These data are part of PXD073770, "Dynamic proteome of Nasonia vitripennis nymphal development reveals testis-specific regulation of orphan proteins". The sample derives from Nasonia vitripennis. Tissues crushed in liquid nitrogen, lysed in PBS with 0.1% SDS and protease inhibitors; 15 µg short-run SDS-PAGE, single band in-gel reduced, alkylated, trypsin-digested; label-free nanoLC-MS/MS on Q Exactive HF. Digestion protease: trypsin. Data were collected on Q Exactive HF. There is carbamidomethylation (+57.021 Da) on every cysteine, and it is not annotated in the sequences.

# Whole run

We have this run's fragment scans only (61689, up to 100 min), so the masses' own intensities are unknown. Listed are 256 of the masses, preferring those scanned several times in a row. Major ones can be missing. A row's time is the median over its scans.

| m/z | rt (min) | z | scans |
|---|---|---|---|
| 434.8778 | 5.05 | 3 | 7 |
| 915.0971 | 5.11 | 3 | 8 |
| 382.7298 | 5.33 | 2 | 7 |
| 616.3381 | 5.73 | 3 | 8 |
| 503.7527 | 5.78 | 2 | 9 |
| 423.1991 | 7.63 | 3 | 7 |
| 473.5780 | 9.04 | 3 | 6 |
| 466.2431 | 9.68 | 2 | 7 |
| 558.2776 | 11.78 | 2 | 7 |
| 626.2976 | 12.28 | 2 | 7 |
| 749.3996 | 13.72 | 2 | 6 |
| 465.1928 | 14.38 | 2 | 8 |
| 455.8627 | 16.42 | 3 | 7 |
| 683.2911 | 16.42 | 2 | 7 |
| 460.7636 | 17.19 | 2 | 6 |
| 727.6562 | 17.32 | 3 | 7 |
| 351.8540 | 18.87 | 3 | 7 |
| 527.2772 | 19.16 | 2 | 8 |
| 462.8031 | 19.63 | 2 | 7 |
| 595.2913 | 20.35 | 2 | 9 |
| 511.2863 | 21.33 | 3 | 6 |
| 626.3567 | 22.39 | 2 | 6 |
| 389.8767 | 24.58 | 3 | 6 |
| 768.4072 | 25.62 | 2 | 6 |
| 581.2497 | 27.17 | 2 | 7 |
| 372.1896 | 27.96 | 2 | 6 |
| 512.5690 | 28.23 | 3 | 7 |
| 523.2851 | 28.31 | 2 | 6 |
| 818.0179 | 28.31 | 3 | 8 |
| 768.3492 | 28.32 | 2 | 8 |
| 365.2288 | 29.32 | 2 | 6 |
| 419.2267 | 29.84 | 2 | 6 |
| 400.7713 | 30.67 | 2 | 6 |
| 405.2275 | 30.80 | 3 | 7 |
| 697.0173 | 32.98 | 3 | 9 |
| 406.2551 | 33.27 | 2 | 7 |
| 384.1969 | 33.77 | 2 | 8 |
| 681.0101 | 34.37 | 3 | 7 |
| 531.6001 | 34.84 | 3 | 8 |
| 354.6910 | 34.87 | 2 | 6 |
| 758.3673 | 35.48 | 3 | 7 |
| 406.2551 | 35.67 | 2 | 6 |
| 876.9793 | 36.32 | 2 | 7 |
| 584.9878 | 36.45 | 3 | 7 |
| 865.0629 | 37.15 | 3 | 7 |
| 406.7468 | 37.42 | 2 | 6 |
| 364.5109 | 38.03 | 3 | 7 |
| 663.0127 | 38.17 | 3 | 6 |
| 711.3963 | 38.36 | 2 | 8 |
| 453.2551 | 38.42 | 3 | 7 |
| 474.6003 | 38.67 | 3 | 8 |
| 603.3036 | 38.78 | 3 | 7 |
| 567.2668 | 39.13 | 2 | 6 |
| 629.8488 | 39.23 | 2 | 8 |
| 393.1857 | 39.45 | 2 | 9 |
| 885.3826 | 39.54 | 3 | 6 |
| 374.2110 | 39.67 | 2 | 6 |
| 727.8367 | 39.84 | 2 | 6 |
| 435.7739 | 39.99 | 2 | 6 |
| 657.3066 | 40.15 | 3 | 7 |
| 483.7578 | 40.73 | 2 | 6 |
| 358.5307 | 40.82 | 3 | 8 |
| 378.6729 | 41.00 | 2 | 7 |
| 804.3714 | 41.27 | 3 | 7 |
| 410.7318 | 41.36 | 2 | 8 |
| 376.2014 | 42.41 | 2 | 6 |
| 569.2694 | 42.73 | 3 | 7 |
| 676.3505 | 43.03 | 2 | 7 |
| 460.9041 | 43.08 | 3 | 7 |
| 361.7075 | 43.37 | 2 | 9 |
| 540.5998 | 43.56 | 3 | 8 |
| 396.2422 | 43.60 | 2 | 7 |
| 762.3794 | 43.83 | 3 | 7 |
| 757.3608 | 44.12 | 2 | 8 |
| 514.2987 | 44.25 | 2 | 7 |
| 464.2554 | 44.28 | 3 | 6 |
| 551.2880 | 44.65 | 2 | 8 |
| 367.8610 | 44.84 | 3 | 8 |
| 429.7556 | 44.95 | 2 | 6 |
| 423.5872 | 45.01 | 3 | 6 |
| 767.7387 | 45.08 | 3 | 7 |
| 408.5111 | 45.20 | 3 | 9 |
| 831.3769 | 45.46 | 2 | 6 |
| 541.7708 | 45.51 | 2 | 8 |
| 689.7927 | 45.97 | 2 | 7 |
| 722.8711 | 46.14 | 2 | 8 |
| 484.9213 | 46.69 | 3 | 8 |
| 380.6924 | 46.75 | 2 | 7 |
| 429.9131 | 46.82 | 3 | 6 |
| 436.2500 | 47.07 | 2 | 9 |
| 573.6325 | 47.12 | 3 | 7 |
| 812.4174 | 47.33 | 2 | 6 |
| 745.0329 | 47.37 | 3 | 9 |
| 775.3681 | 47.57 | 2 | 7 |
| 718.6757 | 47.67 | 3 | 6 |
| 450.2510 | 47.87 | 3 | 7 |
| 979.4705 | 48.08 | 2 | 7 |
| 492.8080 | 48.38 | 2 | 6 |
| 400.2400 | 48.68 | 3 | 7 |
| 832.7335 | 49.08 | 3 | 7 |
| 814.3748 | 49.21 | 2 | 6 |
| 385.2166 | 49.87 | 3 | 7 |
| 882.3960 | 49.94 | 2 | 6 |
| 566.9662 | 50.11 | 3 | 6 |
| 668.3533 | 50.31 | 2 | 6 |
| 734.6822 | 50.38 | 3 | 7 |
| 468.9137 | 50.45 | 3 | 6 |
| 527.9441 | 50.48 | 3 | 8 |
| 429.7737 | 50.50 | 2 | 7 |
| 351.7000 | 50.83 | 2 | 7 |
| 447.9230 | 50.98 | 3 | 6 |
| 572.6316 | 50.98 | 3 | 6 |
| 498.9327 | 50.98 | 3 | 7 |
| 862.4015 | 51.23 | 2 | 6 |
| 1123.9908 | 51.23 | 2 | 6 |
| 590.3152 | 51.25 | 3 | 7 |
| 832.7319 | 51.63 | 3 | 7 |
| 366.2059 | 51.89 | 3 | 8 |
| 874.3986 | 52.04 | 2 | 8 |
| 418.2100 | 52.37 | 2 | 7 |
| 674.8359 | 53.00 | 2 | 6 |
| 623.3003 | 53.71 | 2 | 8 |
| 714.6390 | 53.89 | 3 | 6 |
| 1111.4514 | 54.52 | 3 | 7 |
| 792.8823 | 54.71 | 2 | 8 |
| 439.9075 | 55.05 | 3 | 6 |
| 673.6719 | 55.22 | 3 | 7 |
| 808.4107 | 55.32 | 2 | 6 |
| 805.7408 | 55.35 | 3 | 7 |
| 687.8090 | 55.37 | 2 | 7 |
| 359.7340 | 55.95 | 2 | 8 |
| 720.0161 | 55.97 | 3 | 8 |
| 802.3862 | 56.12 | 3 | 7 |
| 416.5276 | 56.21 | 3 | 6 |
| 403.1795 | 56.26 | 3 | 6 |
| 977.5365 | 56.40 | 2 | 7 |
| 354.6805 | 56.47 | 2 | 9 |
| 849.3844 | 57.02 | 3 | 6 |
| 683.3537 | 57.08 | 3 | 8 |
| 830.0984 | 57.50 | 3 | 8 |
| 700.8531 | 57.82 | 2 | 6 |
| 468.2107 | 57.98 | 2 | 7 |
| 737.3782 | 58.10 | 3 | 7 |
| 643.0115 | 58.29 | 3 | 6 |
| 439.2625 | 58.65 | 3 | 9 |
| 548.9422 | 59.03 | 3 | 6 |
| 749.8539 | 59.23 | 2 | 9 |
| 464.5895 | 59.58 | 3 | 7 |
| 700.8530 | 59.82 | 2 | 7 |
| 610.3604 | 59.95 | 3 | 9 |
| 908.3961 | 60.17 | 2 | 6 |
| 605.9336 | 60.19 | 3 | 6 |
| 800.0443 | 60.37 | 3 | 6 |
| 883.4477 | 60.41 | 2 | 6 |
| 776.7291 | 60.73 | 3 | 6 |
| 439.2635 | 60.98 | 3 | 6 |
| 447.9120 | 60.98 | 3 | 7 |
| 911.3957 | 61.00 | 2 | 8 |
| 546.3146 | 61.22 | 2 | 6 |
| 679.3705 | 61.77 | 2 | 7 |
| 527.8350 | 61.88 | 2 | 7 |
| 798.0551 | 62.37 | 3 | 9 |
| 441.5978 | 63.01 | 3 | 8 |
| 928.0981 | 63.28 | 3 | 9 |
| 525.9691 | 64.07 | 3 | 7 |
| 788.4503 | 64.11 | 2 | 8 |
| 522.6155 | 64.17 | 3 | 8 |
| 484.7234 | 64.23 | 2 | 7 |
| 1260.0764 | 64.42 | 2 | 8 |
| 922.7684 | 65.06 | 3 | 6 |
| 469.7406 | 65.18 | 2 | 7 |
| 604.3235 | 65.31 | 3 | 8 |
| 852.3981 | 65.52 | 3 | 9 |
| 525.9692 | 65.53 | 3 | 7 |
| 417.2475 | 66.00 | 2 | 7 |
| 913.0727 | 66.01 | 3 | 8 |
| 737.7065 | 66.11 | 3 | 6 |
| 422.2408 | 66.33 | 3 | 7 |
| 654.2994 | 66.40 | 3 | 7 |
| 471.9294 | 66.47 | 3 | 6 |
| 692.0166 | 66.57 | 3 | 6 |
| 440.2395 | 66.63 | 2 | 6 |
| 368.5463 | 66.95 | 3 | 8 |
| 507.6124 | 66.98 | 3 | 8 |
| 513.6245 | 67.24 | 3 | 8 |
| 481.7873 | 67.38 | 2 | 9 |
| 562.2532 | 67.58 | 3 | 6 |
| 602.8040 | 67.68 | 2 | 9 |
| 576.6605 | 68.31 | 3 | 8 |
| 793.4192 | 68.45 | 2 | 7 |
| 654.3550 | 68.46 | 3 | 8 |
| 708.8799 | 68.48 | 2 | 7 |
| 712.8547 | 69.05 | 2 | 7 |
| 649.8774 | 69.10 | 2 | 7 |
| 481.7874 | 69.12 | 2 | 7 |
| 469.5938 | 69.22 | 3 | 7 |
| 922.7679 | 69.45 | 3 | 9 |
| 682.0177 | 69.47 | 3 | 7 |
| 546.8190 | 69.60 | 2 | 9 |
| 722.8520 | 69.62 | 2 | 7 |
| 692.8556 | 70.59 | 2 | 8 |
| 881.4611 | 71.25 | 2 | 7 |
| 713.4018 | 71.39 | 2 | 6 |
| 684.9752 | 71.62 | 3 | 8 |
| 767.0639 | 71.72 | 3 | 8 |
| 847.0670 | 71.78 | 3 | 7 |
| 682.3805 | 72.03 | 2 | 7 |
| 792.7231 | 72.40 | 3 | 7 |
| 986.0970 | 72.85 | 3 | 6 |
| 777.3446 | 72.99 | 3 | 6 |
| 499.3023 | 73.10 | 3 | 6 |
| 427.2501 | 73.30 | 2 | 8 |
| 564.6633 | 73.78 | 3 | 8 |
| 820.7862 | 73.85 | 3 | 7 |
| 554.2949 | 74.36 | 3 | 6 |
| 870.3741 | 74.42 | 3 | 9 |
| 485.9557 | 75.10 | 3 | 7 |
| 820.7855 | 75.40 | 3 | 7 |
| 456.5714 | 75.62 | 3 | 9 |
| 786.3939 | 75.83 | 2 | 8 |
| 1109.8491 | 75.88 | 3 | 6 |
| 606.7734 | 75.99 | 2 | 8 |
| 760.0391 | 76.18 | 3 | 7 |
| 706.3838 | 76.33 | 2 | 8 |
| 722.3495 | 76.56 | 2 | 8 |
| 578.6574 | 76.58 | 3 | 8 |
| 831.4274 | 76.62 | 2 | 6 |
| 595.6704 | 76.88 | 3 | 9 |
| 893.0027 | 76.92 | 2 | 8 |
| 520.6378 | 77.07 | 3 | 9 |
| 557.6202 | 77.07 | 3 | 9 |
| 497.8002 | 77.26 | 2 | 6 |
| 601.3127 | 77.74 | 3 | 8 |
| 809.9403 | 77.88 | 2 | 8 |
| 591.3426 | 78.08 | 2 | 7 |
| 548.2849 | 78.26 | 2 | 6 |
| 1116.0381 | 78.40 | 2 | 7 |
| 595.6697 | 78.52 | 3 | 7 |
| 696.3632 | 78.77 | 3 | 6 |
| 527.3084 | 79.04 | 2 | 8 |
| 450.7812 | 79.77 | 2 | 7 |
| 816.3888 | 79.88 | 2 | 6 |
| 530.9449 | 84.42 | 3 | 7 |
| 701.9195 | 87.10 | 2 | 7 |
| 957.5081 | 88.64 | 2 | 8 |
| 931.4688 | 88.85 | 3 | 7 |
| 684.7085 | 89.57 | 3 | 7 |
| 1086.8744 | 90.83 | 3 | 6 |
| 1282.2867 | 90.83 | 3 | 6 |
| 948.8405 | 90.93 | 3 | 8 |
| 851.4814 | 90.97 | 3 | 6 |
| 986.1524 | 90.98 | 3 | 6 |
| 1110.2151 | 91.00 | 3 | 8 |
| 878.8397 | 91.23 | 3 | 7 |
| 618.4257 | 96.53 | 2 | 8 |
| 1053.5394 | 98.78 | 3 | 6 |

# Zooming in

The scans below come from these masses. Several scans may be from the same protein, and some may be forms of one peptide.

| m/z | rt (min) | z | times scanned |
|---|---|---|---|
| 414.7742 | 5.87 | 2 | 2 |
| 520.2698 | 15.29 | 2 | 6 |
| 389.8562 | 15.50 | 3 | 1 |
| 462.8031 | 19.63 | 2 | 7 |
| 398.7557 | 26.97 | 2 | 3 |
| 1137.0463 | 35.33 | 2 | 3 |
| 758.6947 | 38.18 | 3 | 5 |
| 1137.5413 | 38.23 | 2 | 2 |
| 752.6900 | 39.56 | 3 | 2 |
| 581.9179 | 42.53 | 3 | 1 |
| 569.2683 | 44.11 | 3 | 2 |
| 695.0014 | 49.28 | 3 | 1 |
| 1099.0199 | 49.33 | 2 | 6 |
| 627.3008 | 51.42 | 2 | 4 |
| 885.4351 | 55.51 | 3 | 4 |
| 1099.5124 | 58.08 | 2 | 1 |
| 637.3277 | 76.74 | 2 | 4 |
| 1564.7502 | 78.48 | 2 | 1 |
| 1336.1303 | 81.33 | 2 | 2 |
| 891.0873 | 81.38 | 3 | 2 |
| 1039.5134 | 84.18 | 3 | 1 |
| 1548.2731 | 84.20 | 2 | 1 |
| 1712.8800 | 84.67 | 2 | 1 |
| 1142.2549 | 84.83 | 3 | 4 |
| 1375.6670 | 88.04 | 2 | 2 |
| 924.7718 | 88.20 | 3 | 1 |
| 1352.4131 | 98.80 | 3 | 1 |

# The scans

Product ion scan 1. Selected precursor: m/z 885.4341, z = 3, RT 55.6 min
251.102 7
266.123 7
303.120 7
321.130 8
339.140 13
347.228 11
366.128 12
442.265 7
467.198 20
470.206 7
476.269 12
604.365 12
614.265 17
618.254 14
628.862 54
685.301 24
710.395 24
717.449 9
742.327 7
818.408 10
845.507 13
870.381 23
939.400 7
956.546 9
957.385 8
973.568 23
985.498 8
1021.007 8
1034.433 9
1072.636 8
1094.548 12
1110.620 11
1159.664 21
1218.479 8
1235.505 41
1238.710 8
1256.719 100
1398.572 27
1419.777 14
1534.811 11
Peptide candidates:
* NSHQFAGQSYDYPSVQQLKESIK, 99%
From: Uncharacterized protein (A0A7M7G0T6)
Annotation: 1256.719 (y11), 628.862 (y11²⁺), 1235.505 (b11), 1398.572 (b12), 685.301 (b6), 710.395 (y12²⁺), 870.381 (b8), 973.568 (y8), 1159.664 (y10), 467.198 (b4), 614.265 (b5), 618.254 (b11²⁺), 1419.777 (y12), 845.507 (y7), 339.140 (b3), 366.128 (int SYD), 604.365 (y5), 1094.548 (y19²⁺), 476.269 (y4), 1534.811 (y13), 347.228 (y3), 818.408 (y21³⁺), 956.546 (y8-NH3), 717.449 (y6), 1238.710 (y11-H2O), 985.498 (y17²⁺), 1218.479 (b11-NH3), 321.130 (b3-H2O), 1021.007 (y18²⁺), 1072.636 (y9), 266.123 (int HQ), 742.327 (b7), 251.102 (int SY), 939.400 (b9-H2O), 470.206 (b9-H2O²⁺)

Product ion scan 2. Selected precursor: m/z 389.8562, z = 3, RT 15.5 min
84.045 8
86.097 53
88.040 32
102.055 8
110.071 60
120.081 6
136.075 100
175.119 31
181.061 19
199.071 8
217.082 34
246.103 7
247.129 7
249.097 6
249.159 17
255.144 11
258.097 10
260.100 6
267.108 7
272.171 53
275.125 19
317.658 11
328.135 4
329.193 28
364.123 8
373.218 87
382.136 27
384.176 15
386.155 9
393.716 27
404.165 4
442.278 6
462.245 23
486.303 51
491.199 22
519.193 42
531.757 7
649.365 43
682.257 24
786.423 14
Peptide candidates:
* DEHHYITPR, 99%
From: Uncharacterized protein (A0A7M7G0T6)
Annotation: 136.075 (imm. Y), 373.218 (y3), 110.071 (imm. H), 272.171 (y2), 86.097 (imm. L/I), 486.303 (y4), 649.365 (y5), 519.193 (b4), 217.082 (a2), 88.040 (a1), 175.119 (y1), 382.136 (b3), 393.716 (y6²⁺), 682.257 (b5), 462.245 (y7²⁺), 491.199 (a4), 275.125 (int HH), 384.176 (precursor-NH3³⁺), 786.423 (y6), 255.144 (y2-NH3), 386.155 (int EHH-H2O), 364.123 (b3-H2O), 102.055 (imm. E), 84.045 (imm. E-H2O), 247.129 (int HH-CO), 267.108 (int EH), 249.097 (int EH-H2O), 260.100 (b4²⁺), 404.165 (int EHH)

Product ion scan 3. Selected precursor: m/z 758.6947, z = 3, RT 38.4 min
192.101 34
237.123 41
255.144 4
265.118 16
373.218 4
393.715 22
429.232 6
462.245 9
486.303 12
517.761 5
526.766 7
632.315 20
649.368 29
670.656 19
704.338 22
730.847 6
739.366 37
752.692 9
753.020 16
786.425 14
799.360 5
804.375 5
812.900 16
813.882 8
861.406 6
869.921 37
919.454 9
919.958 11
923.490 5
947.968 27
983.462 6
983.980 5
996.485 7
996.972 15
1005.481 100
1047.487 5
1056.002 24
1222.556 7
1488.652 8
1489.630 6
Compared with scan 2, this peptide measures about 1106.52 Da heavier. The peaks in common include that scan's y3, y4, y5, y6, y6²⁺ and y7²⁺. Shifted by that mass: scan 2's b3 to 1488.652 (b13 here).
Peptide candidates:
* YTN(+0.98)GVNFPGRDEHHYITPR, 99%
From: Uncharacterized protein (A0A7M7G0T6)
Annotation: 1005.481 (y17²⁺), 237.123 (a2), 739.366 (y12²⁺), 869.921 (y14²⁺), 649.368 (y5), 947.968 (y16²⁺), 1056.002 (y18²⁺), 704.338 (y18³⁺), 393.715 (y6²⁺), 632.315 (y16³⁺), 670.656 (y17³⁺), 265.118 (b2), 812.900 (y13²⁺), 753.020 (precursor-NH3³⁺), 996.972 (y17-NH3²⁺), 786.425 (y6), 486.303 (y4), 919.958 (y15²⁺ isotope), 462.245 (y7²⁺), 752.692 (precursor-H2O³⁺), 919.454 (y15²⁺), 1488.652 (b13), 526.766 (y8²⁺), 1222.556 (b11), 861.406 (y14-NH3²⁺), 730.847 (y12-NH3²⁺), 923.490 (y7), 1047.487 (y18-NH3²⁺), 517.761 (y8-H2O²⁺), 255.144 (y2-NH3), 373.218 (y3)

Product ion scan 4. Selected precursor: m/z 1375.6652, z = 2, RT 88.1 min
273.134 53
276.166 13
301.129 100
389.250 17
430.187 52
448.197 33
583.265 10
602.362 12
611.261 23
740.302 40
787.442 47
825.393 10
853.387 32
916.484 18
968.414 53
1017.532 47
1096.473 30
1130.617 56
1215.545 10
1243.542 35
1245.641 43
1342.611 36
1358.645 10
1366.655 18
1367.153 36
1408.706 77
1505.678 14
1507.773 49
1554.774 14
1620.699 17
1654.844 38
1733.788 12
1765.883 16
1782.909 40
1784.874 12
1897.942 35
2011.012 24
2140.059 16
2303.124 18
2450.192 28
Peptide candidates:
* HYFYELDQFVYDITEGQNVITR, 99%
From: Uncharacterized protein (A0A7M7G0T6)
Annotation: 301.129 (b2), 1408.706 (y12), 1130.617 (y10), 968.414 (b7), 273.134 (a2), 430.187 (b3-H2O), 1507.773 (y13), 1017.532 (y9), 787.442 (y7), 1245.641 (y11), 740.302 (b5), 1782.909 (y15), 1654.844 (y14), 1342.611 (b10), 1367.153 (precursor-NH3²⁺), 1897.942 (y16), 1243.542 (b9), 448.197 (b3), 853.387 (b6), 1096.473 (b8), 2450.192 (y20), 2011.012 (y17), 611.261 (b4), 916.484 (y8), 2303.124 (y19), 1366.655 (precursor-H2O²⁺), 389.250 (y3), 1620.699 (b12), 2140.059 (y18), 1765.883 (y15-NH3), 1505.678 (b11), 276.166 (y2), 602.362 (y5), 1733.788 (b13), 825.393 (a6), 1215.545 (a9), 583.265 (a4)

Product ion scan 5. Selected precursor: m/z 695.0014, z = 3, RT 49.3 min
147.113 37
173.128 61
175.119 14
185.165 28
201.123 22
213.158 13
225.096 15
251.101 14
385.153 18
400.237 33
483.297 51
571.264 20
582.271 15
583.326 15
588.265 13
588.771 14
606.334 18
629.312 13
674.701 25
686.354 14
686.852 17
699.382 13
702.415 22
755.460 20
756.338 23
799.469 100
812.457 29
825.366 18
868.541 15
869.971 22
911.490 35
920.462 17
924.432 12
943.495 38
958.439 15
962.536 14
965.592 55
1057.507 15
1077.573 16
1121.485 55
Peptide candidates:
* SHQFAGQSYDYPSVQQLK, 90%
From: Uncharacterized protein (A0A7M7G0T6)
Annotation: 799.469 (y7), 1121.485 (b10), 147.113 (y1), 400.237 (y7²⁺), 756.338 (b7), 702.415 (y6), 571.264 (b5), 825.366 (b8-H2O), 1077.573 (y9), 225.096 (b2), 962.536 (y8)

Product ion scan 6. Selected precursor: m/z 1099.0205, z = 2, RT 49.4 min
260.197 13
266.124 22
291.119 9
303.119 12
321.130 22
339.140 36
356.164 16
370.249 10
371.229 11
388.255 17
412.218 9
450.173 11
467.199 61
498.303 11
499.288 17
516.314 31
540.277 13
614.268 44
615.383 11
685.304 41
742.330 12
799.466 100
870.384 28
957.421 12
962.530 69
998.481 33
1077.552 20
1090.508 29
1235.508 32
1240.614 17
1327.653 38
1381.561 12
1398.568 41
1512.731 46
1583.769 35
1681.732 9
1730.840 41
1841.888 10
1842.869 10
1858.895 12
Relative to scan 5, the neutral mass is about 114.04 Da heavier. Recurring here: that scan's y7, y8 and y9. Moved by the same mass: scan 5's b2 to 339.140 (b3 here), b5 to 685.304 (b6 here), b7 to 870.384 (b8 here), b10 to 1235.508 (b11 here).
Peptide candidates:
* NSHQFAGQSYDYPSVQQLK, 99%
From: Uncharacterized protein (A0A7M7G0T6)
Annotation: 799.466 (y7), 962.530 (y8), 467.199 (b4), 1512.731 (y13), 614.268 (b5), 685.304 (b6), 1398.568 (b12), 1730.840 (y15), 1327.653 (y11), 339.140 (b3), 1583.769 (y14), 998.481 (y17²⁺), 1235.508 (b11), 516.314 (y4), 1090.508 (precursor-NH3²⁺), 870.384 (b8), 321.130 (b3-H2O), 266.124 (int HQ), 1077.552 (y9), 1240.614 (y10), 388.255 (y3), 499.288 (y4-NH3), 260.197 (y2), 540.277 (int PSVQQ), 1858.895 (y16), 957.421 (b9), 742.330 (b7), 615.383 (y5), 450.173 (b4-NH3), 371.229 (y3-NH3), 498.303 (y4-H2O), 1681.732 (b15), 412.218 (int PSVQ)

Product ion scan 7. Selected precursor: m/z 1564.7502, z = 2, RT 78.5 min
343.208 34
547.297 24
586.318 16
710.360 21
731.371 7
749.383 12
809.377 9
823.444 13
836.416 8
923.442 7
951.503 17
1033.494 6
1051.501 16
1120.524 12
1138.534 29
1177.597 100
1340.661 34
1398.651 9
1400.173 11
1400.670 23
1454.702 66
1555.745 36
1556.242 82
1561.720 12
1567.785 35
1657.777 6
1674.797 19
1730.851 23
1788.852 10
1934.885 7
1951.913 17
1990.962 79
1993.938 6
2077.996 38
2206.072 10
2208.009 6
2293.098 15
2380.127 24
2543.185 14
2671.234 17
Peptide candidates:
* ESIKGAYSSQSPYYINYPEQLYGFPAR, 99%
From: Uncharacterized protein (A0A7M7G0T6)
Annotation: 1177.597 (y10), 1556.242 (precursor-NH3²⁺), 1990.962 (y16), 1454.702 (y12), 2077.996 (y17), 1555.745 (precursor-H2O²⁺), 1567.785 (y13), 343.208 (y3), 1340.661 (y11), 1138.534 (b11), 547.297 (y5), 2380.127 (y20), 1730.851 (y14), 1400.670 (y24²⁺ isotope), 710.360 (y6), 1674.797 (b15), 1951.913 (b17), 2671.234 (y23), 951.503 (y8), 586.318 (b6), 1051.501 (b10), 2293.098 (y19), 2543.185 (y21), 823.444 (y7), 1120.524 (b11-H2O), 1561.720 (b14), 749.383 (b7), 1400.173 (y24²⁺), 2206.072 (y18), 1788.852 (b16), 1398.651 (b13), 836.416 (b8), 731.371 (b7-H2O), 1934.885 (b17-NH3), 923.442 (b9), 1033.494 (b10-H2O), 1657.777 (b15-NH3)

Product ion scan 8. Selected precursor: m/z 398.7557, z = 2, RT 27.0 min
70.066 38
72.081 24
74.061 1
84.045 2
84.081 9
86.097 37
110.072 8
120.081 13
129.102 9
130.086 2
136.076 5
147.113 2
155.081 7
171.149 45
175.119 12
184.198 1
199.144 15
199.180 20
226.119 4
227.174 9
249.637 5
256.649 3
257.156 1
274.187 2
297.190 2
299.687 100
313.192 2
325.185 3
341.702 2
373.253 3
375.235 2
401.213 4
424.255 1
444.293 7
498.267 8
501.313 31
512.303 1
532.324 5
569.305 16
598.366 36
Peptide candidates:
* VVPGAVVR, 99%
From: Uncharacterized protein (A0A7M7G0T6)
Annotation: 299.687 (y6²⁺), 171.149 (a2), 70.066 (imm. P), 598.366 (y6), 501.313 (y5), 72.081 (imm. V), 199.144 (b2), 175.119 (y1), 444.293 (y4), 155.081 (int PG), 226.119 (int PGA), 373.253 (y3), 325.185 (int VPGA), 274.187 (y2), 424.255 (b5)

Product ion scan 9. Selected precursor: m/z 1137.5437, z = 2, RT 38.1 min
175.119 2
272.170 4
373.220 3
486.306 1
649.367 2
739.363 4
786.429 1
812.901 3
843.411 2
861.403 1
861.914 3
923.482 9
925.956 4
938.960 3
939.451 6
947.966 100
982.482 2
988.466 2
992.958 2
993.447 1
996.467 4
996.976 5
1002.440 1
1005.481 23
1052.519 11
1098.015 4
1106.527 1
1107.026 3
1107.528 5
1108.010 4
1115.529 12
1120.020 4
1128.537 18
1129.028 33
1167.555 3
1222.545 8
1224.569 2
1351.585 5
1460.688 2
The same neutral mass as scan 3, at another charge and at about the same time. Shared peaks include that scan's y4, y5, y6, y7, y12²⁺, y13²⁺, y16²⁺ and y17²⁺.
Peptide candidates:
* YTN(+0.98)GVNFPGRDEHHYITPR, 95%
From: Uncharacterized protein (A0A7M7G0T6)
Annotation: 947.966 (y16²⁺), 1129.028 (precursor-NH3²⁺), 1005.481 (y17²⁺), 1128.537 (precursor-H2O²⁺), 1052.519 (y8), 923.482 (y7), 1222.545 (b11), 939.451 (y16-NH3²⁺), 1351.585 (b12), 996.976 (y17-NH3²⁺), 1107.528 (b10), 272.170 (y2), 739.363 (y12²⁺), 996.467 (y17-H2O²⁺), 373.220 (y3), 938.960 (y16-H2O²⁺), 812.901 (y13²⁺), 1167.555 (y9), 175.119 (y1), 649.367 (y5), 992.958 (b17-H2O²⁺), 1460.688 (y12-NH3), 786.429 (y6), 861.403 (y14-NH3²⁺), 486.306 (y4), 993.447 (b17-NH3²⁺)

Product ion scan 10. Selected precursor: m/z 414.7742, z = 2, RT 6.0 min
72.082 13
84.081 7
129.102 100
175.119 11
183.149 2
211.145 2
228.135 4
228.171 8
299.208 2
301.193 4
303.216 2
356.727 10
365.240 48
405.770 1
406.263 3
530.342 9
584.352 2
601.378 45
Peptide candidates:
* VKANLKR, 99%
From: Uncharacterized protein (A0A7M7G0T6)
Annotation: 365.240 (y6²⁺), 601.378 (y5), 72.082 (imm. V), 175.119 (y1), 356.727 (y6-NH3²⁺), 530.342 (y4), 228.171 (b2), 84.081 (imm. K-NH3), 301.193 (y5²⁺), 228.135 (int NL), 406.263 (precursor-NH3²⁺), 584.352 (y5-NH3), 211.145 (b2-NH3), 299.208 (b3), 303.216 (y2), 405.770 (precursor-H2O²⁺)

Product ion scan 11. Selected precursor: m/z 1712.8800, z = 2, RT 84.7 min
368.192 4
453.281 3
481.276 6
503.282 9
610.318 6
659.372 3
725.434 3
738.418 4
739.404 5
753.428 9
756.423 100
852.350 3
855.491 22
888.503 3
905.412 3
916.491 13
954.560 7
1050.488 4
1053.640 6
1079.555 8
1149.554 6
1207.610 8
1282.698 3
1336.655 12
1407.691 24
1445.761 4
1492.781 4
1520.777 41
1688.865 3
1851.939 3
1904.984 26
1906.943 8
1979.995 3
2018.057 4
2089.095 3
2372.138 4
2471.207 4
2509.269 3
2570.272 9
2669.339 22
Peptide candidates:
* IIELFHYYQEALPAYQYNDVVVPGVNIEK, 99%
From: Uncharacterized protein (A0A7M7G0T6)
Annotation: 756.423 (y7), 1520.777 (b12), 1904.984 (y17), 1407.691 (b11), 2669.339 (b22), 855.491 (y8), 916.491 (b7), 1336.655 (b10), 2570.272 (b21), 753.428 (b6), 503.282 (y4), 1079.555 (b8), 1207.610 (b9), 954.560 (y9), 481.276 (int PGVNI), 610.318 (int PGVNIE), 739.404 (y7-NH3), 2372.138 (b19), 1492.781 (a12), 2018.057 (y18), 368.192 (int PGVN), 738.418 (y7-H2O), 2471.207 (b20), 1445.761 (y13), 1851.939 (b15), 725.434 (a6), 1688.865 (b14), 2509.269 (y22), 1979.995 (b16), 2089.095 (y19), 1282.698 (y12), 888.503 (a7), 659.372 (y6)

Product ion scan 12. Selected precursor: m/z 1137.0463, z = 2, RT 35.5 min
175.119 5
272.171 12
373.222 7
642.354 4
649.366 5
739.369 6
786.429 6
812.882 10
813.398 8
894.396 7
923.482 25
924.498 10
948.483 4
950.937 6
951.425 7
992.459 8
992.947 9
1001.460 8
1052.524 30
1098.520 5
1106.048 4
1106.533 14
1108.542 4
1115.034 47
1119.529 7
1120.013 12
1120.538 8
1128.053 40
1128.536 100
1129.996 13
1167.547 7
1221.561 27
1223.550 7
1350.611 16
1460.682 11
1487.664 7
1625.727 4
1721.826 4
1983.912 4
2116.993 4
Relative to scan 3, this peptide measures about 0.98 Da lighter. The peaks in common include scan 3's y3, y5, y6, y7 and y12²⁺. Moved by the same mass: scan 3's b11 to 1221.561, b13 to 1487.664.
Peptide candidates:
* YTNGVNFPGRDEHHYITPR, 99%
From: Uncharacterized protein (A0A7M7G0T6)
Annotation: 1128.536 (precursor-NH3²⁺), 1052.524 (y8), 1221.561 (b11), 923.482 (y7), 1350.611 (b12), 1106.533 (b10), 272.171 (y2), 992.947 (b17-NH3²⁺), 992.459 (b17-H2O²⁺), 1001.460 (b17²⁺), 894.396 (b15²⁺), 373.222 (y3), 1487.664 (b13), 1167.547 (y9), 950.937 (b16²⁺), 739.369 (y12²⁺), 786.429 (y6), 649.366 (y5), 175.119 (y1), 1721.826 (y14-NH3), 1983.912 (b17-H2O)

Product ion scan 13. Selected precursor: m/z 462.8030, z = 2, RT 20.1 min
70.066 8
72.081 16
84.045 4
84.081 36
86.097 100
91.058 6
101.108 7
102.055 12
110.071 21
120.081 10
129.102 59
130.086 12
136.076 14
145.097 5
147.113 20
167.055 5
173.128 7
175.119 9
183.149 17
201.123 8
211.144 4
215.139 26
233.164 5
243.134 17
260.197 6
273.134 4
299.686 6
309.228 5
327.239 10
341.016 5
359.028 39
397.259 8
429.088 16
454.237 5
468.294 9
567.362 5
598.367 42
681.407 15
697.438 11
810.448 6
Compared with scan 8, the neutral mass is about 128.09 Da heavier. Shared peaks include that scan's y1, y6 and y6²⁺. Shifted by that mass: that scan's b2 to 327.239 (b3 here).
Peptide candidates:
* KVVPGAVVR, 90%
From: Uncharacterized protein (A0A7M7G0T6)
Annotation: 598.367 (y6), 84.081 (imm. K-NH3), 72.081 (imm. V), 697.438 (y7), 327.239 (b3), 175.119 (y1), 70.066 (imm. P), 101.108 (a1), 299.686 (y6²⁺), 309.228 (b3-H2O), 211.144 (b2-NH3)

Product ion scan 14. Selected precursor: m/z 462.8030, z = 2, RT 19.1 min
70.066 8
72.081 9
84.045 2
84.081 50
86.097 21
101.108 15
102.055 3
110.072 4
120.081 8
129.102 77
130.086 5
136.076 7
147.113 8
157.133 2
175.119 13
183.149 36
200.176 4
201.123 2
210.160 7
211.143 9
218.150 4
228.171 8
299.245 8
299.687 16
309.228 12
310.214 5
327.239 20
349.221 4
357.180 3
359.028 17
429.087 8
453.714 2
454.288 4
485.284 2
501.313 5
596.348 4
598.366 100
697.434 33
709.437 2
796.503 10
Same precursor as scan 13. Recurring here: scan 13's b3, y1, y6, y6²⁺ and y7.
Peptide candidates:
* KVVPGAVVR, 99%
From: Uncharacterized protein (A0A7M7G0T6)
Annotation: 598.366 (y6), 84.081 (imm. K-NH3), 697.434 (y7), 327.239 (b3), 299.687 (y6²⁺), 101.108 (a1), 175.119 (y1), 309.228 (b3-H2O), 796.503 (y8), 211.143 (b2-NH3), 72.081 (imm. V), 228.171 (b2), 299.245 (a3), 70.066 (imm. P), 210.160 (b2-H2O), 310.214 (b3-NH3), 501.313 (y5), 200.176 (a2), 454.288 (precursor-NH3²⁺), 349.221 (y7²⁺)

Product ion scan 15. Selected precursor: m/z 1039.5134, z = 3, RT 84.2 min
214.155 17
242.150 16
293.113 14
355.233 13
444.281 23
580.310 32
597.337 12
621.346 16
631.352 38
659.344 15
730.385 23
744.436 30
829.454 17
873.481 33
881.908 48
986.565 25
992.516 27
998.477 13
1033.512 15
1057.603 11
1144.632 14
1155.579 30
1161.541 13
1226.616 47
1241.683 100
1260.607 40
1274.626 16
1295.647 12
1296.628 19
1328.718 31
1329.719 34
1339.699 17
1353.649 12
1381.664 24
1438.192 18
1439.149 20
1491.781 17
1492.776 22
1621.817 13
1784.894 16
Peptide candidates:
* QLLGNAPEFNNIYEYSPSALELGQTAVR plus a sodium ion in place of a proton (+21.982 Da), site not determined, 40%
From: Uncharacterized protein (A0A7M7G0T6), if the peptide is right
Annotation: 1241.683 (y12), 1260.607 (y22²⁺), 631.352 (y6), 1329.719 (y13 isotope), 873.481 (y8), 580.310 (b6-NH3), 1328.718 (y13), 744.436 (y7), 986.565 (y9), 1381.664 (y25²⁺), 1492.776 (y14 isotope), 1438.192 (y26²⁺), 1491.781 (y14), 214.155 (a2), 242.150 (b2), 621.346 (y12²⁺), 1033.512 (precursor-H2O³⁺), 1144.632 (y11), 355.233 (b3), 597.337 (b6), 1057.603 (y10)

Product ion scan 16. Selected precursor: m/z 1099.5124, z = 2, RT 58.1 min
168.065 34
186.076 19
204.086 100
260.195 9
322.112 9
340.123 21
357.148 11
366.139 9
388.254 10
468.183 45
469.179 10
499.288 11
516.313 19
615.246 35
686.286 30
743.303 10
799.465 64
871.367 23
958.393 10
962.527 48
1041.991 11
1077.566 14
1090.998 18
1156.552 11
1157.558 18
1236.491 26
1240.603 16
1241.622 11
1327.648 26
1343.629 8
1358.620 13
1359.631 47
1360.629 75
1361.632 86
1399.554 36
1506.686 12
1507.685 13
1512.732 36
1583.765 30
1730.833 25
Relative to scan 6, this peptide measures about 0.98 Da heavier. Shared peaks include scan 6's y7, y8, y9, y10, y11, y13, y14 and y15. Moved by the same mass: that scan's b3 to 340.123, b4 to 468.183, b5 to 615.246, b6 to 686.286, b7 to 743.303.
Peptide candidates:
* N(+0.98)SHQFAGQSYDYPSVQQLK, 98%
From: Uncharacterized protein (A0A7M7G0T6)
Annotation: 799.465 (y7), 962.527 (y8), 468.183 (b4), 1512.732 (y13), 1399.554 (b12), 615.246 (b5), 686.286 (b6), 1583.765 (y14), 1236.491 (b11), 1327.648 (y11), 1730.833 (y15), 871.367 (b8), 340.123 (b3), 516.313 (y4), 1090.998 (precursor-NH3²⁺), 1240.603 (y10), 1077.566 (y9), 1041.991 (y18²⁺), 499.288 (y4-NH3), 388.254 (y3), 958.393 (b9), 743.303 (b7), 260.195 (y2), 322.112 (b3-H2O)

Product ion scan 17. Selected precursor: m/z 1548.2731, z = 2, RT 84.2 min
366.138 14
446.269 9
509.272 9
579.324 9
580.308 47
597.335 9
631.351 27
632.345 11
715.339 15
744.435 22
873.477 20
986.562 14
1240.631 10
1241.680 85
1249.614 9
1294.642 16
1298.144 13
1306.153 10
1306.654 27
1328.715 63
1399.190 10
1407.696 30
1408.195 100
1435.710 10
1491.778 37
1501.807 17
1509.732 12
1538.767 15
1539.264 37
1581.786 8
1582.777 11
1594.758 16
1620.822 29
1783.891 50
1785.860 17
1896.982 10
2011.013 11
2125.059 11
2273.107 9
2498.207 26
Peptide candidates:
* QLLGNAPEFNNIYEYSPSALELGQTAVR at M+1, 98%
From: Uncharacterized protein (A0A7M7G0T6)
Annotation: 1241.680 (y12), 1328.715 (y13), 1783.891 (y16), 580.308 (b6-NH3), 1539.264 (precursor-NH3²⁺), 1491.778 (y14), 1620.822 (y15), 631.351 (y6), 2498.207 (y22), 744.435 (y7), 873.477 (y8), 1294.642 (b12-NH3), 1538.767 (precursor-H2O²⁺), 715.339 (int PEFNNI), 986.562 (y9), 2125.059 (y19), 2011.013 (y18), 1896.982 (y17), 446.269 (y4), 597.335 (b6), 509.272 (b5-NH3), 1249.614 (y22²⁺), 579.324 (b6-H2O)

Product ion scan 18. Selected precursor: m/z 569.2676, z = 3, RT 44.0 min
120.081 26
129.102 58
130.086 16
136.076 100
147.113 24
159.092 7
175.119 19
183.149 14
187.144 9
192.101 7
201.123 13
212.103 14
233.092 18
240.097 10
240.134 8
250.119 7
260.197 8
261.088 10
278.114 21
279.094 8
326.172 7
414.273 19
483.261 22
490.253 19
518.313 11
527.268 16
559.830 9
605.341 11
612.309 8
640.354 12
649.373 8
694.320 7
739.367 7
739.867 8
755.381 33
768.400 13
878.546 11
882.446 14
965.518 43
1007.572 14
Peptide candidates:
* YNYDGQPIDISQHR, 90%
From: Uncharacterized protein (A0A7M7G0T6)
Annotation: 136.076 (imm. Y), 965.518 (y8), 755.381 (y6), 483.261 (y8²⁺), 278.114 (b2), 175.119 (y1), 527.268 (y4), 201.123 (int IS), 640.354 (y5), 261.088 (b2-NH3), 250.119 (a2), 326.172 (int PID)

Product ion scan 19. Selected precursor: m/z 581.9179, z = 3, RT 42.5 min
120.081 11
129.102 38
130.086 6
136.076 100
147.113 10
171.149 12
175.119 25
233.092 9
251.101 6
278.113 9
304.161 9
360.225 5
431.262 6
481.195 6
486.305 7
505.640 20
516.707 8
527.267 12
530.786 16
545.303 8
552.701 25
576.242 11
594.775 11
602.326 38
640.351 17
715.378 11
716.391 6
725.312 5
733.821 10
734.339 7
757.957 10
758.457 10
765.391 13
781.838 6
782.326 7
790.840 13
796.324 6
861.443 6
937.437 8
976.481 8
Peptide candidates:
* YNYDGQPIDISQHR, carrying a calcium ion in place of two protons (+37.947 Da) at an undetermined site, 40%
From: Uncharacterized protein (A0A7M7G0T6), if the peptide is right
Annotation: 136.076 (imm. Y), 175.119 (y1), 640.351 (y5), 790.840 (y13²⁺), 527.267 (y4), 576.242 (precursor-NH3³⁺), 594.775 (y10²⁺), 733.821 (y12²⁺), 278.113 (b2), 782.326 (y13-NH3²⁺), 781.838 (y13-H2O²⁺), 725.312 (y12-NH3²⁺)

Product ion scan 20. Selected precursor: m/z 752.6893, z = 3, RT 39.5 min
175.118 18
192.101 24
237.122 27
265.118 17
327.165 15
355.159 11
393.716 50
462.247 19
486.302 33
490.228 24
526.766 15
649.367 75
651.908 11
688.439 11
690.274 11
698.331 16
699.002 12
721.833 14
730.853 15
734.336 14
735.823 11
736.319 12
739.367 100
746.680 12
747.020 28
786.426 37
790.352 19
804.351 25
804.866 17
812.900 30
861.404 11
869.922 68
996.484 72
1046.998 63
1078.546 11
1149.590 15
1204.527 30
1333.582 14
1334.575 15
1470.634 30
Compared with scan 12, the neutral mass is about 17.03 Da lighter. Shared peaks include scan 12's y1, y5, y6 and y12²⁺. Moved by the same mass: scan 12's b11 to 1204.527, b12 to 1333.582, b13 to 1470.634.
Peptide candidates:
* YTN(-17.03)GVNFPGRDEHHYITPR, 60%
* YTNGVN(-17.03)FPGRDEHHYITPR, 15%
Too few site-determining ions to place the modification firmly.
From: Uncharacterized protein (A0A7M7G0T6), if the peptide is right
Annotation (top candidate): 739.367 (y12²⁺), 649.367 (y5), 996.484 (y17²⁺), 869.922 (y14²⁺), 1046.998 (y18²⁺), 393.716 (y6²⁺), 786.426 (y6), 486.302 (y4), 812.900 (y13²⁺), 1470.634 (b13), 1204.527 (b11), 747.020 (precursor-NH3³⁺), 237.122 (a2), 804.351 (b14²⁺), 462.247 (y7²⁺), 175.118 (y1), 265.118 (b2), 698.331 (y18³⁺), 526.766 (y8²⁺), 730.853 (y12-NH3²⁺), 1334.575 (b12 isotope), 1333.582 (b12), 746.680 (precursor-H2O³⁺), 736.319 (b13²⁺ isotope), 861.404 (y14-NH3²⁺), 735.823 (b13²⁺), 355.159 (int TN(-17.03)GV)

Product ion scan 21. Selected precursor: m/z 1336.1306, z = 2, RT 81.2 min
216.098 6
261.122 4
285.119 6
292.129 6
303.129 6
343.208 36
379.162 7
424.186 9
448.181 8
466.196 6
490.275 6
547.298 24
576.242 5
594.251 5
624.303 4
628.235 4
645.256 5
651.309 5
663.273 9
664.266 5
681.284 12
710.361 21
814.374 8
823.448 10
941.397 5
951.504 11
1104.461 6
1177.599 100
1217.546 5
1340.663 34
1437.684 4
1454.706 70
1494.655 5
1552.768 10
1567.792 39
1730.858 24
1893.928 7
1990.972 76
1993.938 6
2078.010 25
Compared with scan 7, this peptide measures about 457.24 Da lighter. The peaks in common include scan 7's y8, y10, y11, y12, y13, y14, y16 and y17. Moved by the same mass: that scan's b9 to 466.196 (b5 here), b10 to 594.251 (b6 here), b11 to 681.284 (b7 here), b13 to 941.397 (b9 here), b14 to 1104.461 (b10 here).
Peptide candidates:
* GAYSSQSPYYINYPEQLYGFPAR, 99%
From: Uncharacterized protein (A0A7M7G0T6)
Annotation: 1177.599 (y10), 1990.972 (y16), 1454.706 (y12), 1567.792 (y13), 343.208 (y3), 1340.663 (y11), 2078.010 (y17), 1730.858 (y14), 547.298 (y5), 710.361 (y6), 681.284 (b7), 951.504 (y8), 823.448 (y7), 424.186 (int PYY), 663.273 (b7-H2O), 448.181 (b5-H2O), 814.374 (int PYYINY), 379.162 (b4), 1893.928 (y15), 1104.461 (b10), 285.119 (int SSQ-H2O), 466.196 (b5), 303.129 (int SSQ), 490.275 (y4), 216.098 (int SQ), 292.129 (b3), 1494.655 (b13), 1217.546 (b11), 941.397 (b9), 651.309 (int PYYIN), 594.251 (b6), 576.242 (b6-H2O), 261.122 (int PY), 1437.684 (y12-NH3)

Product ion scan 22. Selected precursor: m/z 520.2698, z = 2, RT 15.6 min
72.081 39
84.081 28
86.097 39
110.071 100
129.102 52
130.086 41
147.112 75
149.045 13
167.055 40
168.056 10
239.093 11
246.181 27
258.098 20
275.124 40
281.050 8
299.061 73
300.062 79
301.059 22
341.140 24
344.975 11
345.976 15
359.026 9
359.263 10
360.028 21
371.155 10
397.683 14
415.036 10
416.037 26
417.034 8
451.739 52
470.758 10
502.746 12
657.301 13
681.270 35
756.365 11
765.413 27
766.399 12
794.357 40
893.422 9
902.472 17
Peptide candidates:
* HHNYELVK, 99%
From: Uncharacterized protein (A0A7M7G0T6)
Annotation: 110.071 (imm. H), 147.112 (y1), 129.102 (y1-H2O), 451.739 (y7²⁺), 130.086 (y1-NH3), 275.124 (b2), 794.357 (b6), 86.097 (imm. L/I), 72.081 (imm. V), 681.270 (b5), 84.081 (imm. K-NH3), 765.413 (y6), 246.181 (y2), 341.140 (b5²⁺), 902.472 (y7), 397.683 (b6²⁺), 359.263 (y3), 371.155 (b3-H2O), 893.422 (b7)

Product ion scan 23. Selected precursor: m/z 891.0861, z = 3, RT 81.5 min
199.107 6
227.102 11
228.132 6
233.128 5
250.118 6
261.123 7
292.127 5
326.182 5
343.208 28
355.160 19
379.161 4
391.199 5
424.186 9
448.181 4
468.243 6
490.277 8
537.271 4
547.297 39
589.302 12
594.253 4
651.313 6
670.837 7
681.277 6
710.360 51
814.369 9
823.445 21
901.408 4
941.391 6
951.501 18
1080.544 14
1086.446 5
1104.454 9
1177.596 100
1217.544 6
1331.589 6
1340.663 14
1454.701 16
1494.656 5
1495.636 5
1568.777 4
Same neutral mass as scan 21, at another charge and at about the same time. Shared peaks include scan 21's y4, y5, y6, y7, y8, y10, y11 and y12.
Peptide candidates:
* GAYSSQSPYYINYPEQLYGFPAR, 99%
From: Uncharacterized protein (A0A7M7G0T6)
Annotation: 1177.596 (y10), 710.360 (y6), 547.297 (y5), 343.208 (y3), 823.445 (y7), 355.160 (int PEQ), 951.501 (y8), 1454.701 (y12), 1080.544 (y9), 1340.663 (y11), 589.302 (y10²⁺), 227.102 (int PE), 1104.454 (b10), 424.186 (int PYY), 490.277 (y4), 261.123 (int PY), 670.837 (y11²⁺), 681.277 (b7), 1217.544 (b11), 651.313 (int PYYIN), 941.391 (b9), 199.107 (int PE-CO), 228.132 (int IN), 468.243 (int PEQL), 1331.589 (b12), 1086.446 (b10-H2O), 292.127 (b3), 326.182 (y3-NH3), 233.128 (int PY-CO), 1494.656 (b13), 391.199 (int YIN), 448.181 (b5-H2O), 537.271 (int PYYI), 594.253 (b6), 379.161 (b4)

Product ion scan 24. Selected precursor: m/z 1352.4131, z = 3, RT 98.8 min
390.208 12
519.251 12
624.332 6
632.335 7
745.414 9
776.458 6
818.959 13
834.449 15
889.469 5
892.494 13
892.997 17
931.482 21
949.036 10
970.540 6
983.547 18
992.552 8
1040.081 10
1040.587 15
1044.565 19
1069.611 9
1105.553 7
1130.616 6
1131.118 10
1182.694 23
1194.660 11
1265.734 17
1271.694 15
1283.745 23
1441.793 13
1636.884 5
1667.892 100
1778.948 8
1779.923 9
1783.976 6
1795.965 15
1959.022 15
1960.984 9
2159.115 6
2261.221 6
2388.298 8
Peptide candidates:
* ILDAIHLGHVITPQGAFLSLYQPEGLNILGELIEGTGR, 90%
From: Uncharacterized protein (A0A7M7G0T6)
Annotation: 1667.892 (y16), 1182.694 (b11), 1283.745 (b12), 931.482 (y9), 1044.565 (y10), 983.547 (b19-H2O²⁺), 1265.734 (b12-H2O), 892.997 (b17²⁺ isotope), 1795.965 (y17), 1959.022 (y18), 1040.587 (b20-NH3²⁺), 834.449 (y16²⁺), 1271.694 (y12), 818.959 (b16²⁺), 892.494 (b17²⁺), 1441.793 (y14), 390.208 (y4), 519.251 (y5), 1194.660 (b22²⁺), 949.036 (b18²⁺), 1040.081 (b20-H2O²⁺), 1131.118 (b21²⁺ isotope), 1069.611 (b10), 745.414 (y7), 2388.298 (b22), 992.552 (b19²⁺), 632.335 (y6), 776.458 (b7), 1130.616 (b21²⁺), 970.540 (b9), 2159.115 (y20), 1783.976 (b17), 624.332 (int PEGLNI), 889.469 (y17-H2O²⁺)

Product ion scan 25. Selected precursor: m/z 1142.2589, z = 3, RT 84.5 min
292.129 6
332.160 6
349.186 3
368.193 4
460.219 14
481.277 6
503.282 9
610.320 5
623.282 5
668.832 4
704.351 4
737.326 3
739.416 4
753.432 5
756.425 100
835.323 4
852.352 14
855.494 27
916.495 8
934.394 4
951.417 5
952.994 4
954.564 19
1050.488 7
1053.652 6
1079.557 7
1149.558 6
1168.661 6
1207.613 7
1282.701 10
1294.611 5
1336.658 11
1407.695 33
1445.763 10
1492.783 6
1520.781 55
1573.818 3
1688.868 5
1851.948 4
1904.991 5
Same neutral mass as scan 11, in a different charge state and at about the same time. Recurring here: that scan's b15, y4, y7, y8, y9, y12, y13 and y17.
Peptide candidates:
* IIELFHYYQEALPAYQYNDVVVPGVNIEK, 99%
From: Uncharacterized protein (A0A7M7G0T6)
Annotation: 756.425 (y7), 1520.781 (b12), 1407.695 (b11), 855.494 (y8), 954.564 (y9), 460.219 (int PAYQ), 1336.658 (b10), 1445.763 (y13), 1282.701 (y12), 503.282 (y4), 916.495 (b7), 1207.613 (b9), 1079.557 (b8), 481.277 (int PGVNI), 1168.661 (y11), 292.129 (int YQ), 1492.783 (a12), 332.160 (int PAY), 1904.991 (y17), 1688.868 (b14), 753.432 (b6), 610.320 (int PGVNIE), 623.282 (int PAYQY), 368.193 (int PGVN), 668.832 (b10²⁺), 952.994 (y17²⁺), 704.351 (b11²⁺), 1851.948 (b15), 737.326 (int PAYQYN), 1573.818 (y14)

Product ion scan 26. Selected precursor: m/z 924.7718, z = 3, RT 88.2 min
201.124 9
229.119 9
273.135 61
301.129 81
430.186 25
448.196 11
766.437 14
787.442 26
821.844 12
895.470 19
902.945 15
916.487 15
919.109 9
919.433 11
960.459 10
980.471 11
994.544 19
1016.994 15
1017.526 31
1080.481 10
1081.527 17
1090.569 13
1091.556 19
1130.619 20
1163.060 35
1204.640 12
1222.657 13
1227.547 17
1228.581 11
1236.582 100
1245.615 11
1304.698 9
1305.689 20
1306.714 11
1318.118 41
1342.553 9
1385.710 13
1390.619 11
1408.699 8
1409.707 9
Against scan 4, this peptide measures about 21.98 Da heavier. Recurring here: that scan's b2, b3, y7, y8, y9 and y10.
Peptide candidates:
* HYFYELDQFVYDITEGQNVITR plus a sodium ion in place of a proton (+21.982 Da), site not determined, 90%
From: Uncharacterized protein (A0A7M7G0T6)
Annotation: 1236.582 (y20²⁺), 301.129 (b2), 273.135 (a2), 1318.118 (y21²⁺), 1163.060 (y19²⁺), 1017.526 (y9), 787.442 (y7), 430.186 (b3-H2O), 1130.619 (y10), 1081.527 (y18²⁺), 902.945 (y15²⁺), 1016.994 (y17²⁺), 916.487 (y8), 821.844 (b12²⁺), 448.196 (b3), 960.459 (y16²⁺), 919.109 (precursor-NH3³⁺), 229.119 (int LD), 201.124 (int LD-CO)

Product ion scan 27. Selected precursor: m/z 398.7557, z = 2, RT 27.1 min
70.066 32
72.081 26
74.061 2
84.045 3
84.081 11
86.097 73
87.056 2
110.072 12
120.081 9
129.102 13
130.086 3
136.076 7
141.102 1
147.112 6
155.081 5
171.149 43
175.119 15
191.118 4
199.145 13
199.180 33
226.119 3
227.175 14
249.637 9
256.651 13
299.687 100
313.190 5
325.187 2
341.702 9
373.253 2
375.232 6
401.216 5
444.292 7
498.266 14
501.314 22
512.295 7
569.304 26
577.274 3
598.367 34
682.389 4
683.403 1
Same precursor as scan 8 and at about the same time. The peaks in common include scan 8's b2, y1, y3, y4, y5, y6 and y6²⁺.
Peptide candidates:
* VVPGAVVR, 99%
From: Uncharacterized protein (A0A7M7G0T6)
Annotation: 299.687 (y6²⁺), 171.149 (a2), 598.367 (y6), 70.066 (imm. P), 72.081 (imm. V), 501.314 (y5), 175.119 (y1), 199.145 (b2), 444.292 (y4), 155.081 (int PG), 226.119 (int PGA), 325.187 (int VPGA), 373.253 (y3)

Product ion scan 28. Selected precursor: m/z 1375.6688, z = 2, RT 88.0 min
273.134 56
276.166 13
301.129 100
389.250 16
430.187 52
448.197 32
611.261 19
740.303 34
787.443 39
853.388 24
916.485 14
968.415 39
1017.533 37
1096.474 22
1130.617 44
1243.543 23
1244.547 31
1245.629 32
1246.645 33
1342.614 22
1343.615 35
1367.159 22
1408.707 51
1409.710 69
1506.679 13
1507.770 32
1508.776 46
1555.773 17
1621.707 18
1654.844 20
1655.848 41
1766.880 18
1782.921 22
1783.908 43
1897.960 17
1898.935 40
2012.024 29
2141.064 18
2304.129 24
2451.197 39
Same precursor as scan 4 and at about the same time. Shared peaks include scan 4's y3, y7, y8, y9, y10, y12, y13 and y14.
Peptide candidates:
* HYFYELDQFVYDITEGQNVITR, 90%
From: Uncharacterized protein (A0A7M7G0T6)
Annotation: 301.129 (b2), 1409.710 (y12 isotope), 273.134 (a2), 430.187 (b3-H2O), 1408.707 (y12), 1508.776 (y13 isotope), 1130.617 (y10), 787.443 (y7), 968.415 (b7), 1017.533 (y9), 1343.615 (b10 isotope), 740.303 (b5), 1507.770 (y13), 448.197 (b3), 1244.547 (b9 isotope), 853.388 (b6), 1243.543 (b9), 1342.614 (b10), 1096.474 (b8), 1654.844 (y14), 611.261 (b4), 389.250 (y3), 916.485 (y8), 276.166 (y2)

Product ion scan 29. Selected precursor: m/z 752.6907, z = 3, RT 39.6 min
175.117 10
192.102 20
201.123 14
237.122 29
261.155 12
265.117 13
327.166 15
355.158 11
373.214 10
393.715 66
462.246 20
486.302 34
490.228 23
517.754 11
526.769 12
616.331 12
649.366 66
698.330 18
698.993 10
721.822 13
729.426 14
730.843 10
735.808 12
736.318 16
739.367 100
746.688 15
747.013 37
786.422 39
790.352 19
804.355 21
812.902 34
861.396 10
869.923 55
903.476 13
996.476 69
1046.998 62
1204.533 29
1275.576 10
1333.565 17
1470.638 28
Against scan 12, the neutral mass is about 17.03 Da lighter. The peaks in common include that scan's y1, y3, y5, y6 and y12²⁺. Shifted by that mass: that scan's b11 to 1204.533, b13 to 1470.638.
Peptide candidates:
* YTN(-17.03)GVNFPGRDEHHYITPR, 65%
From: Uncharacterized protein (A0A7M7G0T6), if the peptide is right
Annotation: 739.367 (y12²⁺), 996.476 (y17²⁺), 649.366 (y5), 393.715 (y6²⁺), 1046.998 (y18²⁺), 869.923 (y14²⁺), 786.422 (y6), 747.013 (precursor-NH3³⁺), 486.302 (y4), 812.902 (y13²⁺), 237.122 (a2), 1204.533 (b11), 1470.638 (b13), 804.355 (b14²⁺), 462.246 (y7²⁺), 698.330 (y18³⁺), 746.688 (precursor-H2O³⁺), 265.117 (b2), 526.769 (y8²⁺), 355.158 (int TN(-17.03)GV), 175.117 (y1), 373.214 (y3)

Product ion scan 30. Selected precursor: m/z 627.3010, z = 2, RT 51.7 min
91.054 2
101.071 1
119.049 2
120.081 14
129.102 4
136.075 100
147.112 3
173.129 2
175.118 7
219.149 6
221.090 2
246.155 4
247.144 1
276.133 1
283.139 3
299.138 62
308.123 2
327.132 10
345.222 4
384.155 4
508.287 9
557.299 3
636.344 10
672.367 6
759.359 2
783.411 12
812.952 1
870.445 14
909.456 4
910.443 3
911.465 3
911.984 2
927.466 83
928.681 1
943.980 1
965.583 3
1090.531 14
Peptide candidates:
* YYGSFQYVAR, 99%
From: Uncharacterized protein (A0A7M7G0T6)
Annotation: 136.075 (imm. Y), 927.466 (y8), 299.138 (a2), 870.445 (y7), 120.081 (imm. F), 1090.531 (y9), 783.411 (y6), 636.344 (y5), 327.132 (b2), 508.287 (y4), 175.118 (y1), 909.456 (y8-H2O), 384.155 (b3), 345.222 (y3), 246.155 (y2), 910.443 (y8-NH3), 221.090 (int YG), 308.123 (int YGS), 276.133 (int FQ), 101.071 (imm. Q)

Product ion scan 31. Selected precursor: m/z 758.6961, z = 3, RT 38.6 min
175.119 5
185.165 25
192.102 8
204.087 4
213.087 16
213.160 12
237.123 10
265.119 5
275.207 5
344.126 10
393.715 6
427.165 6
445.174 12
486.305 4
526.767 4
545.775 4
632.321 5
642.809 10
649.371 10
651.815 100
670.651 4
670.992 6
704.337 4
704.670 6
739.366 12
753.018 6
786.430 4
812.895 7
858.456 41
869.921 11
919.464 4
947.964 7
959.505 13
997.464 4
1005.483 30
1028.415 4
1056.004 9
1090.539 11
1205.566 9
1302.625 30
The same precursor as scan 3 and at about the same time. Recurring here: scan 3's y12²⁺, y13²⁺, y14²⁺, y15²⁺, y16²⁺, y17²⁺, y18²⁺ and y18³⁺.
Peptide candidates:
* YTN(+0.98)GVNFPGRDEHHYITPR, 98%
From: Uncharacterized protein (A0A7M7G0T6)
Annotation: 1005.483 (y17²⁺), 739.366 (y12²⁺), 869.921 (y14²⁺), 237.123 (a2), 649.371 (y5), 1056.004 (y18²⁺), 947.964 (y16²⁺), 812.895 (y13²⁺), 393.715 (y6²⁺), 704.670 (y18³⁺ isotope), 753.018 (precursor-NH3³⁺), 265.119 (b2), 175.119 (y1), 786.430 (y6), 919.464 (y15²⁺), 486.305 (y4), 526.767 (y8²⁺), 704.337 (y18³⁺)

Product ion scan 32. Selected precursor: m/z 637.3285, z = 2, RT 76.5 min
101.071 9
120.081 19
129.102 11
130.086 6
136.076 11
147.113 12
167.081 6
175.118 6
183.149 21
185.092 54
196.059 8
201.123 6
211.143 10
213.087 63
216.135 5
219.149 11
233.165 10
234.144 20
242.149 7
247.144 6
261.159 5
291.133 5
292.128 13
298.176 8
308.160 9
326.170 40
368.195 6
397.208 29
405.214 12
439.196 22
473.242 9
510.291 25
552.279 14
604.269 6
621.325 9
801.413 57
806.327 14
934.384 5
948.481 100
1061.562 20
Peptide candidates:
* DPIFYQLYSK, 99%
From: Uncharacterized protein (A0A7M7G0T6)
Annotation: 948.481 (y7), 213.087 (b2), 801.413 (y6), 185.092 (a2), 326.170 (b3), 397.208 (y3), 510.291 (y4), 439.196 (int FYQ), 183.149 (int PI-CO), 234.144 (y2), 1061.562 (y8), 120.081 (imm. F), 552.279 (int IFYQ), 292.128 (int YQ), 147.113 (y1), 405.214 (int YQL), 129.102 (y1-H2O), 136.076 (imm. Y), 233.165 (int IF-CO), 211.143 (int PI), 473.242 (b4), 101.071 (imm. Q), 621.325 (y5-NH3), 308.160 (b3-H2O), 298.176 (a3), 242.149 (int QL), 130.086 (y1-NH3), 216.135 (y2-H2O), 261.159 (int IF)

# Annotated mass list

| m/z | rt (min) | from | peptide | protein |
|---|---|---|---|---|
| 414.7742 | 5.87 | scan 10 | VKANLKR | Uncharacterized protein (A0A7M7G0T6) |
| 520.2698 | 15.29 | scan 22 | HHNYELVK | Uncharacterized protein (A0A7M7G0T6) |
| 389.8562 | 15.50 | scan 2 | DEHHYITPR | Uncharacterized protein (A0A7M7G0T6) |
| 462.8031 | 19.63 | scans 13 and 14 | KVVPGAVVR | Uncharacterized protein (A0A7M7G0T6) |
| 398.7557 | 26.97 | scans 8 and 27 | VVPGAVVR | Uncharacterized protein (A0A7M7G0T6) |
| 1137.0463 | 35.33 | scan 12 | YTNGVNFPGRDEHHYITPR | Uncharacterized protein (A0A7M7G0T6) |
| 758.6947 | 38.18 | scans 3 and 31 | YTN(+0.98)GVNFPGRDEHHYITPR | Uncharacterized protein (A0A7M7G0T6) |
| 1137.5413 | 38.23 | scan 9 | YTN(+0.98)GVNFPGRDEHHYITPR | Uncharacterized protein (A0A7M7G0T6) |
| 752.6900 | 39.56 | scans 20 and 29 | YTN(-17.03)GVNFPGRDEHHYITPR (uncertain) | Uncharacterized protein (A0A7M7G0T6), if the peptide is right |
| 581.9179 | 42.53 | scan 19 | YNYDGQPIDISQHR, carrying a calcium ion in place of two protons (+37.947 Da) at an undetermined site (only a guess) | Uncharacterized protein (A0A7M7G0T6), if the peptide is right |
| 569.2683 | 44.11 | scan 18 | YNYDGQPIDISQHR | Uncharacterized protein (A0A7M7G0T6) |
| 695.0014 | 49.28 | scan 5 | SHQFAGQSYDYPSVQQLK | Uncharacterized protein (A0A7M7G0T6) |
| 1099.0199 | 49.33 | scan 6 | NSHQFAGQSYDYPSVQQLK | Uncharacterized protein (A0A7M7G0T6) |
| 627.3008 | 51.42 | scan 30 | YYGSFQYVAR | Uncharacterized protein (A0A7M7G0T6) |
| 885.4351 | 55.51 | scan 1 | NSHQFAGQSYDYPSVQQLKESIK | Uncharacterized protein (A0A7M7G0T6) |
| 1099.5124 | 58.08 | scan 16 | N(+0.98)SHQFAGQSYDYPSVQQLK | Uncharacterized protein (A0A7M7G0T6) |
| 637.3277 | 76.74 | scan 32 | DPIFYQLYSK | Uncharacterized protein (A0A7M7G0T6) |
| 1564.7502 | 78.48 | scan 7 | ESIKGAYSSQSPYYINYPEQLYGFPAR | Uncharacterized protein (A0A7M7G0T6) |
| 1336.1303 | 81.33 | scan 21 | GAYSSQSPYYINYPEQLYGFPAR | Uncharacterized protein (A0A7M7G0T6) |
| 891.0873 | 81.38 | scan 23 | GAYSSQSPYYINYPEQLYGFPAR | Uncharacterized protein (A0A7M7G0T6) |
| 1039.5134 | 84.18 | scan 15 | QLLGNAPEFNNIYEYSPSALELGQTAVR and a sodium ion in place of a proton (+21.982 Da), position not fixed by the fragments (only a guess) | Uncharacterized protein (A0A7M7G0T6), if the peptide is right |
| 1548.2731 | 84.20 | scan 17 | QLLGNAPEFNNIYEYSPSALELGQTAVR at M+1 | Uncharacterized protein (A0A7M7G0T6) |
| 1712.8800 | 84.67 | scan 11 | IIELFHYYQEALPAYQYNDVVVPGVNIEK | Uncharacterized protein (A0A7M7G0T6) |
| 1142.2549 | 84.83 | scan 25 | IIELFHYYQEALPAYQYNDVVVPGVNIEK | Uncharacterized protein (A0A7M7G0T6) |
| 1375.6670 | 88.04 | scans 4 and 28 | HYFYELDQFVYDITEGQNVITR | Uncharacterized protein (A0A7M7G0T6) |
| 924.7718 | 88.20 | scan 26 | HYFYELDQFVYDITEGQNVITR + a sodium ion in place of a proton (+21.982 Da) (site open) | Uncharacterized protein (A0A7M7G0T6) |
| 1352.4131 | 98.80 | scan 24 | ILDAIHLGHVITPQGAFLSLYQPEGLNILGELIEGTGR | Uncharacterized protein (A0A7M7G0T6) |

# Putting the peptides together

- Scans 1, 2, 3, 4, 5, 6, 7, 8, 9, 10, 11, 12, 13, 14, 16, 17, 18, 21, 22, 23, 24, 25, 26, 27, 28, 30, 31 and 32: 18 peptides of Uncharacterized protein (A0A7M7G0T6). These scans cover residues 309-335, 344-381, 387-463, 500-506, 522-530 and 537-618 of its 877 residues. Scans 15, 19, 20 and 29 may belong here too.